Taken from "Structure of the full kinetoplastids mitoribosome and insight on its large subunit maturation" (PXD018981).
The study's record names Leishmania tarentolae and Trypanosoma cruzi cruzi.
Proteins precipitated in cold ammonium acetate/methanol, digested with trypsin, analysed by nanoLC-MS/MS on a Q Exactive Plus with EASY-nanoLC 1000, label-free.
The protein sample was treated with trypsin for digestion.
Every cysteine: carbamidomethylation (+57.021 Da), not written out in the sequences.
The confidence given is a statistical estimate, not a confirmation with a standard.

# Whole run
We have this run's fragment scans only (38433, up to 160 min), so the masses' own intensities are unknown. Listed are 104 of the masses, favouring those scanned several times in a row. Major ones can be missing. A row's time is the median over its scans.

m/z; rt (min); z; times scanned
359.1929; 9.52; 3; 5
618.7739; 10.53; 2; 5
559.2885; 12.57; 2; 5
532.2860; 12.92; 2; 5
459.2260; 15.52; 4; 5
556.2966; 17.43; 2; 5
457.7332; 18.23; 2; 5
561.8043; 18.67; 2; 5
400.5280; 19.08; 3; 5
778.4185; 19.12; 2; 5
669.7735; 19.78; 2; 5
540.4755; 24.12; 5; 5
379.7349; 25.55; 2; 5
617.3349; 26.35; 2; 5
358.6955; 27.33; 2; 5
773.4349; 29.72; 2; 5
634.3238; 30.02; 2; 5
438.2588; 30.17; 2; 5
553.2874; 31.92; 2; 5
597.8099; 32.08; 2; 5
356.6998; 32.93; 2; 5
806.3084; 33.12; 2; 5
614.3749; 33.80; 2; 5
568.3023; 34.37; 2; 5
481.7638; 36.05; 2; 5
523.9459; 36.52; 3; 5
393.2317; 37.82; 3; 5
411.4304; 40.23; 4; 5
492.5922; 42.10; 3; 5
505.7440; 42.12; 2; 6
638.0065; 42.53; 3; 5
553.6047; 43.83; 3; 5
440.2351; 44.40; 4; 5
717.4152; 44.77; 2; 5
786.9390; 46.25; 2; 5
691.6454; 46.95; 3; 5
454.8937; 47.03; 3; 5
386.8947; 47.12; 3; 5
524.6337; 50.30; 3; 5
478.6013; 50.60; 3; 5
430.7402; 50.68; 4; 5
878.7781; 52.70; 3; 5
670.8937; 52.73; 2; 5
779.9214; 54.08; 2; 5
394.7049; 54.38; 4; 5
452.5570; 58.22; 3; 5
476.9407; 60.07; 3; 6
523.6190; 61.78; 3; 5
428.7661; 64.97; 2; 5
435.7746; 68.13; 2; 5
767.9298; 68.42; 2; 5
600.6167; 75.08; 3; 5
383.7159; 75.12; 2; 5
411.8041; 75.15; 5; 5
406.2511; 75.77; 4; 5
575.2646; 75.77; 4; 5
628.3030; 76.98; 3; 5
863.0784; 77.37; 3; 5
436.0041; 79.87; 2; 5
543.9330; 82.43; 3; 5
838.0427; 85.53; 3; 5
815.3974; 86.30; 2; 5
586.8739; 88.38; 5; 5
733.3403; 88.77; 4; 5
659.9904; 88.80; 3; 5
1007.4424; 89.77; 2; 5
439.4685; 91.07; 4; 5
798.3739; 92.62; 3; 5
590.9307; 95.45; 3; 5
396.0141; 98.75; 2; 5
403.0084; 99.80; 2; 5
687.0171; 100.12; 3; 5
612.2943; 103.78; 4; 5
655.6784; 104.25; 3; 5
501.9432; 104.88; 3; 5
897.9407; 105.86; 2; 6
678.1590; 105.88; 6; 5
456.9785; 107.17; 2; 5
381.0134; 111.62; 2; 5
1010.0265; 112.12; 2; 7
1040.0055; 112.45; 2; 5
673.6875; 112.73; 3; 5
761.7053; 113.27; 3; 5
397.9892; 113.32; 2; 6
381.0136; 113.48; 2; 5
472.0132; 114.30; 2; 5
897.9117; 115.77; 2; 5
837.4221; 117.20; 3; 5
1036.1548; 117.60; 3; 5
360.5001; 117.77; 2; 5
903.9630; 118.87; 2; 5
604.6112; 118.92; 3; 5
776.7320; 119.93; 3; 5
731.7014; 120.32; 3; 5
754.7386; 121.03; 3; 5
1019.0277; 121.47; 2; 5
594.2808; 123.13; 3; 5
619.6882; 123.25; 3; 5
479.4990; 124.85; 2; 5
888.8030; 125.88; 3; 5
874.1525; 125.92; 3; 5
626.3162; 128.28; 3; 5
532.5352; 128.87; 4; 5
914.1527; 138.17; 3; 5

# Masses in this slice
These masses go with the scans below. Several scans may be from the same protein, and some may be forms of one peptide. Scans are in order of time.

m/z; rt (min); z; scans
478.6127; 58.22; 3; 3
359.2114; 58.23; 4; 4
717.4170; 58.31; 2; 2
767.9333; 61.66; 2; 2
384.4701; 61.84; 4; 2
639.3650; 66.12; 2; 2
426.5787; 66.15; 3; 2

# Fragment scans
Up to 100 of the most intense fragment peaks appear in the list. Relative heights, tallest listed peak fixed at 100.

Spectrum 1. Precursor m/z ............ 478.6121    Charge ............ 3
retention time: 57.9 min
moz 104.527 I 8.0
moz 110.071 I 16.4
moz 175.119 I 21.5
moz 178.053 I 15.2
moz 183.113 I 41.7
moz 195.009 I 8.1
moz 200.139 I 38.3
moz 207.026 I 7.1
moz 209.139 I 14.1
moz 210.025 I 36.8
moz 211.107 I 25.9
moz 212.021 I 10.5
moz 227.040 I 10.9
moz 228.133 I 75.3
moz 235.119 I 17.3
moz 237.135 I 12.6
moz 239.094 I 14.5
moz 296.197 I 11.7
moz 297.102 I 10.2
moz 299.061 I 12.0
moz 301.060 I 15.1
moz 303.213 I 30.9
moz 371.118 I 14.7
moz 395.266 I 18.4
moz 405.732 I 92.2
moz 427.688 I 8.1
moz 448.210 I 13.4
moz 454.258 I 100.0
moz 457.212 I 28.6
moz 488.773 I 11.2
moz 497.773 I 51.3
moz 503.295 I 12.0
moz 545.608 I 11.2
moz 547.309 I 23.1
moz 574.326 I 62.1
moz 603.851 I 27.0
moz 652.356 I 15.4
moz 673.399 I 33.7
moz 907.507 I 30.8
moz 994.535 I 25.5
Assigned peaks: 175.119 is y1 | 303.213 is y2 | 503.295 is y4 | 574.326 is y5 | 673.399 is y6 | 405.732 is y7(2+) | 907.507 is y8 | 454.258 is y8(2+) | 994.535 is y9 | 497.773 is y9(2+) | 547.309 is y10(2+) | 603.851 is y11(2+) | 228.133 is b2 | 488.773 is y9-18(2+) | 652.356 is y12-17(2+) | 211.107 is b2-17 | 200.139 is a2 | 209.139 is internal HV-28 | 235.119 is internal PH | 237.135 is internal HV | 110.071 is immonium H
Proposed sequence: LNLVSPHVAAEKR [very high]
Source protein: Uncharacterized protein (ECC02_004773, A0A7J6Y819, Trypanosoma cruzi)

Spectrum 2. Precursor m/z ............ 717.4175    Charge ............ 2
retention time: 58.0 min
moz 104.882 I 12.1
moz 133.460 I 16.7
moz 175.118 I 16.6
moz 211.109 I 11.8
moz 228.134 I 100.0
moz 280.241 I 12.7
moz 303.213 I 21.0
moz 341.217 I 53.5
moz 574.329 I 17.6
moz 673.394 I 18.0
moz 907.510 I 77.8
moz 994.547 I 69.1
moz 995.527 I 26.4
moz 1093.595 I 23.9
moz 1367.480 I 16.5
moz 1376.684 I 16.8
Same neutral mass as scan 1, at another charge and at about the same time. The peaks in common include scan 1's b2, y1, y2, y5, y6, y8 and y9.
Assigned peaks: 175.118 is y1 | 303.213 is y2 | 574.329 is y5 | 673.394 is y6 | 907.510 is y8 | 994.547 is y9 | 228.134 is b2 | 341.217 is b3 | 211.109 is b2-17
Proposed sequence: LNLVSPHVAAEKR [very high]
Source protein: Uncharacterized protein (ECC02_004773, A0A7J6Y819, Trypanosoma cruzi)

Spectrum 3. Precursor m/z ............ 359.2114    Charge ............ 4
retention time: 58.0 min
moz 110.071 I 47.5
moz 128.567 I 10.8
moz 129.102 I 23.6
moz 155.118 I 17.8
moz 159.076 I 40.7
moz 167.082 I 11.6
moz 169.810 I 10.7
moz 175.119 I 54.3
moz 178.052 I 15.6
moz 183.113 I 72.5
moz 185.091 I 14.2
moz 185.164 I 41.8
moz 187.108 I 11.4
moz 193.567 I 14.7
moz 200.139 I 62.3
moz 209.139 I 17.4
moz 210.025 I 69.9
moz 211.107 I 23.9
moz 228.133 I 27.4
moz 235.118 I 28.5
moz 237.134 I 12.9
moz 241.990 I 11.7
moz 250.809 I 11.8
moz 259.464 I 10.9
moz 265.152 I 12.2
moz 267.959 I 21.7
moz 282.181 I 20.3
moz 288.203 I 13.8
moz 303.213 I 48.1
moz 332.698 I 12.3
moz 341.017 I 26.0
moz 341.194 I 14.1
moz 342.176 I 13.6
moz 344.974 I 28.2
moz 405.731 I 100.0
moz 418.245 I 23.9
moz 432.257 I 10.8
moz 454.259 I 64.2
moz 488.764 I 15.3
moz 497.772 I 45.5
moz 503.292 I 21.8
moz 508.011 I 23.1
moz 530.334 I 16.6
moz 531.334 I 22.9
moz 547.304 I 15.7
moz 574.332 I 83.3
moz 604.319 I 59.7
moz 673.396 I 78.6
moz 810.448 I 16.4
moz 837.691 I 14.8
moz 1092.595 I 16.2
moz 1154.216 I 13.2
Same neutral mass as scan 1, at another charge and at about the same time. Recurring here: that scan's y2, y4, y5, y6, y7(2+), y8(2+), y9(2+) and y10(2+).
Assigned peaks: 175.119 is y1 | 303.213 is y2 | 432.257 is y3 | 503.292 is y4 | 574.332 is y5 | 673.396 is y6 | 810.448 is y7 | 405.731 is y7(2+) | 454.259 is y8(2+) | 497.772 is y9(2+) | 547.304 is y10(2+) | 228.133 is b2 | 488.764 is y9-18(2+) | 211.107 is b2-17 | 200.139 is a2 | 167.082 is internal SP-18 | 185.091 is internal SP | 187.108 is internal VS | 209.139 is internal HV-28 | 235.118 is internal PH | 237.134 is internal HV | 110.071 is immonium H
Proposed sequence: LNLVSPHVAAEKR [very high]
Source protein: Uncharacterized protein (ECC02_004773, A0A7J6Y819, Trypanosoma cruzi)

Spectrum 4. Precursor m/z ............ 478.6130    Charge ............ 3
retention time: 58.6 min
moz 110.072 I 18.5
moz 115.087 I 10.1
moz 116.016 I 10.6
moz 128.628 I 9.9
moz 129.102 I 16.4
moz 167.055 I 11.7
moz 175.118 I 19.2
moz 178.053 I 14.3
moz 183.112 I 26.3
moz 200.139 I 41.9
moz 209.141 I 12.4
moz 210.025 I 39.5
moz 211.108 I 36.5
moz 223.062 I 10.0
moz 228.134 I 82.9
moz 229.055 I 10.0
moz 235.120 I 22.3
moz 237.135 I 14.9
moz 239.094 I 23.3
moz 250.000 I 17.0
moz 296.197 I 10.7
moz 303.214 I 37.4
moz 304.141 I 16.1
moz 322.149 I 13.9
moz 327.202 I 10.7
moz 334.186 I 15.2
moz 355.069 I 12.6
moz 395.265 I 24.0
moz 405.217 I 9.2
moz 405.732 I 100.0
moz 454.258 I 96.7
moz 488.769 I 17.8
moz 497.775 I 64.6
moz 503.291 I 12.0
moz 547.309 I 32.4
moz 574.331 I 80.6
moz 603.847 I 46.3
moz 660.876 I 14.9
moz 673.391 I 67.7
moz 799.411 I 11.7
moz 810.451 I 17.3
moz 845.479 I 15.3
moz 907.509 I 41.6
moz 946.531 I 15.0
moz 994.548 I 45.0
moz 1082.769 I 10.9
The same neutral mass as scan 3, at another charge. The peaks in common include scan 3's y4, y5, y6, y7, y7(2+), y8(2+), y9(2+) and y10(2+).
Assigned peaks: 175.118 is y1 | 303.214 is y2 | 503.291 is y4 | 574.331 is y5 | 673.391 is y6 | 810.451 is y7 | 405.732 is y7(2+) | 907.509 is y8 | 454.258 is y8(2+) | 994.548 is y9 | 497.775 is y9(2+) | 547.309 is y10(2+) | 603.847 is y11(2+) | 660.876 is y12(2+) | 228.134 is b2 | 488.769 is y9-18(2+) | 211.108 is b2-17 | 200.139 is a2 | 209.141 is internal HV-28 | 235.120 is internal PH | 237.135 is internal HV | 304.141 is internal SPH-18 | 322.149 is internal SPH | 327.202 is internal NLV | 334.186 is internal PHV | 110.072 is immonium H
Proposed sequence: LNLVSPHVAAEKR [very high]
Source protein: Uncharacterized protein (ECC02_004773, A0A7J6Y819, Trypanosoma cruzi)

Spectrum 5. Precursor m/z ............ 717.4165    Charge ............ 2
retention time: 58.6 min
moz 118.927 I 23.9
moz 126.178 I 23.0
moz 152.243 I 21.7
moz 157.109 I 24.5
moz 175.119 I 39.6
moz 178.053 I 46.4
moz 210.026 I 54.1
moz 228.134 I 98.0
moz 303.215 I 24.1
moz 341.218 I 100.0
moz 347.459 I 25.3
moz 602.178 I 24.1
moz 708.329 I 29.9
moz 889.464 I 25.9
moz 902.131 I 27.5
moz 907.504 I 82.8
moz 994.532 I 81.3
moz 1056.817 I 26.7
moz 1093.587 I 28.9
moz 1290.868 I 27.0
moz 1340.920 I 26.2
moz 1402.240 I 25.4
The same neutral mass as scan 4, in a different charge state and at about the same time. Recurring here: scan 4's b2, y1, y2, y8 and y9.
Assigned peaks: 175.119 is y1 | 303.215 is y2 | 907.504 is y8 | 994.532 is y9 | 228.134 is b2 | 341.218 is b3 | 157.109 is y1-18
Proposed sequence: LNLVSPHVAAEKR [very high]
Source protein: Uncharacterized protein (ECC02_004773, A0A7J6Y819, Trypanosoma cruzi)

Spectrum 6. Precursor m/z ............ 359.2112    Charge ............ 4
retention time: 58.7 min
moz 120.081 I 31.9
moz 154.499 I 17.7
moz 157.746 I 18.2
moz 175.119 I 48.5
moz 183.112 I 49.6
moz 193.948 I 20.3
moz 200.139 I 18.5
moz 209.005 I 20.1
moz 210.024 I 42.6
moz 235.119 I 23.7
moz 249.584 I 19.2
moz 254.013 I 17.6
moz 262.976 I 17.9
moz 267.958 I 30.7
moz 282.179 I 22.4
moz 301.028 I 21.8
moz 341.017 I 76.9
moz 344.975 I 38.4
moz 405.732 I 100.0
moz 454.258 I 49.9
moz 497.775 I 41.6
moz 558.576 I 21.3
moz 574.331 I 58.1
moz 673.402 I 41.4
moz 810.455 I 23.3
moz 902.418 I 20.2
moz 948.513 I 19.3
The same precursor as scan 3. The peaks in common include that scan's y1, y5, y6, y7, y7(2+), y8(2+) and y9(2+).
Assigned peaks: 175.119 is y1 | 574.331 is y5 | 673.402 is y6 | 810.455 is y7 | 405.732 is y7(2+) | 454.258 is y8(2+) | 497.775 is y9(2+) | 200.139 is a2 | 235.119 is internal PH
Proposed sequence: LNLVSPHVAAEKR [very high]
Source protein: Uncharacterized protein (ECC02_004773, A0A7J6Y819, Trypanosoma cruzi)

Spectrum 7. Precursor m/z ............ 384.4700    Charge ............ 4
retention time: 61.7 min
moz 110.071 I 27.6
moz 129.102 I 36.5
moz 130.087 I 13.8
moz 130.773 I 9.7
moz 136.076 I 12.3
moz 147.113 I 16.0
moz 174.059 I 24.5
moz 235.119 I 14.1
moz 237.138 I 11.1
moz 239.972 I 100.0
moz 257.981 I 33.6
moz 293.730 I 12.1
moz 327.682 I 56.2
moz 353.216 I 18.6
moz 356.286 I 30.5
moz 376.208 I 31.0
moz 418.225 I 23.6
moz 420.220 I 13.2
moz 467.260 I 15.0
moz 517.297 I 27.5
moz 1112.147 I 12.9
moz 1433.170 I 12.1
Assigned peaks: 147.113 is y1 | 418.225 is y4 | 517.297 is y5 | 327.682 is y6(2+) | 376.208 is y7(2+) | 129.102 is y1-18 | 130.087 is y1-17 | 353.216 is b3-18 | 467.260 is b4-18 | 235.119 is internal PH | 110.071 is immonium H
Proposed sequence: EKLNLVSPHVAAEK [high]
Source protein: Uncharacterized protein (ECC02_004773, A0A7J6Y819, Trypanosoma cruzi)

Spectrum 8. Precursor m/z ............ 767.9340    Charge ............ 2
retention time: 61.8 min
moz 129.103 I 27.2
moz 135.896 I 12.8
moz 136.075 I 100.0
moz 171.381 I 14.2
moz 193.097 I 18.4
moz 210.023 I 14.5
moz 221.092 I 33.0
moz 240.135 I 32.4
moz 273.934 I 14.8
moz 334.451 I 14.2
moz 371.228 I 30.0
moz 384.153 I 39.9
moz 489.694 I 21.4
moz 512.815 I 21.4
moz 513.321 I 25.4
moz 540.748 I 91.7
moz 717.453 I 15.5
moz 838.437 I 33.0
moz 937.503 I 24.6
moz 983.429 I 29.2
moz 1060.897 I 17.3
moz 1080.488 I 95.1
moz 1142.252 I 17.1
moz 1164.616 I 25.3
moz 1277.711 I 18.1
Assigned peaks: 838.437 is y8 | 937.503 is y9 | 1164.616 is y11 | 1277.711 is y12 | 371.228 is b3 | 129.103 is y1-18 | 240.135 is b2-18
Proposed sequence: EKLNLVSPHVAAEK [high]
Source protein: Uncharacterized protein (ECC02_004773, A0A7J6Y819, Trypanosoma cruzi)

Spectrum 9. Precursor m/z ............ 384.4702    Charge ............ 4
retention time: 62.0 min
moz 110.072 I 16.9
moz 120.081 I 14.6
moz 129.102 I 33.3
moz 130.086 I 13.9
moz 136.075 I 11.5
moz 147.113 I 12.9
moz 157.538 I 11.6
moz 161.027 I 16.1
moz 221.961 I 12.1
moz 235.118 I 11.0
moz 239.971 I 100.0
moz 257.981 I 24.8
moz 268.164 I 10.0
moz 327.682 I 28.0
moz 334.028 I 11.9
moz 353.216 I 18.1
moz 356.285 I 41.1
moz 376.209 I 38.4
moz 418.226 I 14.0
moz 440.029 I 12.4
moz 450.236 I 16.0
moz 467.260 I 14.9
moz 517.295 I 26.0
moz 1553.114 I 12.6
Same precursor as scan 7 and at about the same time. Shared peaks include scan 7's y1, y4, y5, y6(2+) and y7(2+).
Assigned peaks: 147.113 is y1 | 418.226 is y4 | 517.295 is y5 | 327.682 is y6(2+) | 376.209 is y7(2+) | 129.102 is y1-18 | 130.086 is y1-17 | 353.216 is b3-18 | 467.260 is b4-18 | 110.072 is immonium H
Proposed sequence: EKLNLVSPHVAAEK [high]
Source protein: Uncharacterized protein (ECC02_004773, A0A7J6Y819, Trypanosoma cruzi)

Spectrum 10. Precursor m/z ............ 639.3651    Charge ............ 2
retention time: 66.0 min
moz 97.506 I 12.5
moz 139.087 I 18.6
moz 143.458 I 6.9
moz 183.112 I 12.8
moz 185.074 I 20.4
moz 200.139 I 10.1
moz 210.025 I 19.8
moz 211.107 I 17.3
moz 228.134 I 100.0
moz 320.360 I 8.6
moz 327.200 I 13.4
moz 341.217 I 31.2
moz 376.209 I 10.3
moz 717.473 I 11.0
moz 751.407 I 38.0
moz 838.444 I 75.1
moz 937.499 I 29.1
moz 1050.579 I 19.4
Relative to scan 1, the neutral mass is about 156.10 Da lighter. Recurring here: scan 1's b2. Shifted by that mass, divided by the ion's charge: that scan's y8 to 751.407 (y7 here), y8(2+) to 376.209 (y7(2+) here), y9 to 838.444 (y8 here).
Assigned peaks: 751.407 is y7 | 376.209 is y7(2+) | 838.444 is y8 | 937.499 is y9 | 1050.579 is y10 | 228.134 is b2 | 341.217 is b3 | 211.107 is b2-17 | 200.139 is a2 | 327.200 is internal NLV
Proposed sequence: LNLVSPHVAAEK [high]
Source protein: Uncharacterized protein (ECC02_004773, A0A7J6Y819, Trypanosoma cruzi)

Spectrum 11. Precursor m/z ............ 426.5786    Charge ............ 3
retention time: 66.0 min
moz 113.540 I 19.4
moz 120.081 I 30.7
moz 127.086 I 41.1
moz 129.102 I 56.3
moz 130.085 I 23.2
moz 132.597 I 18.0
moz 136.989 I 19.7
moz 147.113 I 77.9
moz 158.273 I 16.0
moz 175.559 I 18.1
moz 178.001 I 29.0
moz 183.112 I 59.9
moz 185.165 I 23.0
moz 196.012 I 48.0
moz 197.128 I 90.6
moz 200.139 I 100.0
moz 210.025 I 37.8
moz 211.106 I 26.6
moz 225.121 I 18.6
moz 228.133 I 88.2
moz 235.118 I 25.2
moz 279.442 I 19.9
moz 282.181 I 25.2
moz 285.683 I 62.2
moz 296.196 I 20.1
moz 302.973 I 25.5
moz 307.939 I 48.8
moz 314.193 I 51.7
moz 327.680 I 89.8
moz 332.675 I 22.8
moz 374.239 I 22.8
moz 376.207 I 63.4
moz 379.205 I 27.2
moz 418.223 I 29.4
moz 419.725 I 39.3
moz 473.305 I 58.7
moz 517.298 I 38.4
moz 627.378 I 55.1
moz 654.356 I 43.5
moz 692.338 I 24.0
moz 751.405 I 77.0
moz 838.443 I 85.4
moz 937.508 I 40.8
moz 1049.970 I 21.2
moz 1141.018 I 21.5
Same neutral mass as scan 10, in a different charge state and at about the same time. The peaks in common include scan 10's b2, y7, y7(2+), y8 and y9.
Assigned peaks: 147.113 is y1 | 418.223 is y4 | 517.298 is y5 | 654.356 is y6 | 327.680 is y6(2+) | 751.405 is y7 | 376.207 is y7(2+) | 838.443 is y8 | 419.725 is y8(2+) | 937.508 is y9 | 228.133 is b2 | 129.102 is y1-18 | 130.085 is y1-17 | 211.106 is b2-17 | 200.139 is a2 | 235.118 is internal PH | 379.205 is internal HVAA
Proposed sequence: LNLVSPHVAAEK [very high]
Source protein: Uncharacterized protein (ECC02_004773, A0A7J6Y819, Trypanosoma cruzi)

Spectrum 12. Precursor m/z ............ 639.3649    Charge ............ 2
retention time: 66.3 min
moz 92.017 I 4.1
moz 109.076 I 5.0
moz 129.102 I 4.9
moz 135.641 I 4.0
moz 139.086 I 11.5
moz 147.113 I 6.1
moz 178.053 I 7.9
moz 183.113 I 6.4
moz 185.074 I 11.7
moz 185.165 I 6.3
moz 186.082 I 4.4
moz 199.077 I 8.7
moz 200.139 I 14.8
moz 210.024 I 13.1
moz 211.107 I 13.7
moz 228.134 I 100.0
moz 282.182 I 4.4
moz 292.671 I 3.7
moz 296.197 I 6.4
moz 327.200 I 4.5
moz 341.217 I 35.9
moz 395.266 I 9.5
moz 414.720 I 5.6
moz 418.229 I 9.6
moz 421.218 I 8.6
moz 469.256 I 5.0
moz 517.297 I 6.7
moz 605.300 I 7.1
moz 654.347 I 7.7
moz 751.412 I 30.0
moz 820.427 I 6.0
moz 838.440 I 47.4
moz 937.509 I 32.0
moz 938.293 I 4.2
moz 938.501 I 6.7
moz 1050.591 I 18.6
The same precursor as scan 10 and at about the same time. The peaks in common include that scan's b2, b3, y7, y8, y9 and y10.
Assigned peaks: 147.113 is y1 | 418.229 is y4 | 517.297 is y5 | 751.412 is y7 | 838.440 is y8 | 937.509 is y9 | 469.256 is y9(2+) | 1050.591 is y10 | 228.134 is b2 | 341.217 is b3 | 129.102 is y1-18 | 820.427 is y8-18 | 211.107 is b2-17 | 200.139 is a2 | 327.200 is internal NLV | 421.218 is internal VSPH | 605.300 is internal PHVAAE
Proposed sequence: LNLVSPHVAAEK [very high]
Source protein: Uncharacterized protein (ECC02_004773, A0A7J6Y819, Trypanosoma cruzi)

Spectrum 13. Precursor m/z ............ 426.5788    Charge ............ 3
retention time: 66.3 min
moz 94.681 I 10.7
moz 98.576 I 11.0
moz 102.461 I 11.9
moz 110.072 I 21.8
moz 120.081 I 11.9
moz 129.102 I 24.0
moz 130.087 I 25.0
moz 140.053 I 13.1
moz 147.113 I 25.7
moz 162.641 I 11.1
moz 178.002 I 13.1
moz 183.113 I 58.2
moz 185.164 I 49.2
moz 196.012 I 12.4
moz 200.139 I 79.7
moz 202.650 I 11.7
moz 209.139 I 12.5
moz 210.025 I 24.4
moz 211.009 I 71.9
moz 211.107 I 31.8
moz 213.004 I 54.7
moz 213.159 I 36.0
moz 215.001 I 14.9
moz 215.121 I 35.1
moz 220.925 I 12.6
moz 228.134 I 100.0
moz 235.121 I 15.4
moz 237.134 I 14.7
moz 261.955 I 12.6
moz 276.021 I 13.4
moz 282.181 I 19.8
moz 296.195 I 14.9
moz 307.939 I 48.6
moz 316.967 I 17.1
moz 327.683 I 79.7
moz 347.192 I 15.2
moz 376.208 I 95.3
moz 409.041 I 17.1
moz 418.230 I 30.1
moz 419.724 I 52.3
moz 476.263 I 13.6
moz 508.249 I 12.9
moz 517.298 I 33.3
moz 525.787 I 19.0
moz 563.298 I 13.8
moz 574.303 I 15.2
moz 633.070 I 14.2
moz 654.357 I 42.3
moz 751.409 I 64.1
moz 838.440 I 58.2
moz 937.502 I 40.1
The same precursor as scan 11 and at about the same time. Shared peaks include that scan's y5, y6, y6(2+), y7, y7(2+), y8, y8(2+) and y9.
Assigned peaks: 147.113 is y1 | 347.192 is y3 | 418.230 is y4 | 517.298 is y5 | 654.357 is y6 | 327.683 is y6(2+) | 751.409 is y7 | 376.208 is y7(2+) | 838.440 is y8 | 419.724 is y8(2+) | 937.502 is y9 | 228.134 is b2 | 129.102 is y1-18 | 130.087 is y1-17 | 574.303 is y11-17(2+) | 211.107 is b2-17 | 200.139 is a2 | 185.164 is internal LV-28 | 209.139 is internal HV-28 | 213.159 is internal LV | 237.134 is internal HV | 476.263 is internal PHVAA | 110.072 is immonium H
Proposed sequence: LNLVSPHVAAEK [very high]
Source protein: Uncharacterized protein (ECC02_004773, A0A7J6Y819, Trypanosoma cruzi)

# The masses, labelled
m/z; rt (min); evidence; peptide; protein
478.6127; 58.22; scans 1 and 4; LNLVSPHVAAEKR; Uncharacterized protein (A0A7J6Y819)
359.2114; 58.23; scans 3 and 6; LNLVSPHVAAEKR; Uncharacterized protein (A0A7J6Y819)
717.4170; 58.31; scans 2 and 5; LNLVSPHVAAEKR; Uncharacterized protein (A0A7J6Y819)
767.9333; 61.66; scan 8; EKLNLVSPHVAAEK; Uncharacterized protein (A0A7J6Y819)
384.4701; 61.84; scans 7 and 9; EKLNLVSPHVAAEK; Uncharacterized protein (A0A7J6Y819)
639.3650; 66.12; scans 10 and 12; LNLVSPHVAAEK; Uncharacterized protein (A0A7J6Y819)
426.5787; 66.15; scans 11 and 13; LNLVSPHVAAEK; Uncharacterized protein (A0A7J6Y819)

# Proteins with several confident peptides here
- Scans 1, 2, 3, 4, 5, 6, 7, 8, 9, 10, 11, 12 and 13: 3 peptides of Uncharacterized protein (ECC02_004773, A0A7J6Y819, Trypanosoma cruzi). These scans cover residues 643-657 of its 678 residues.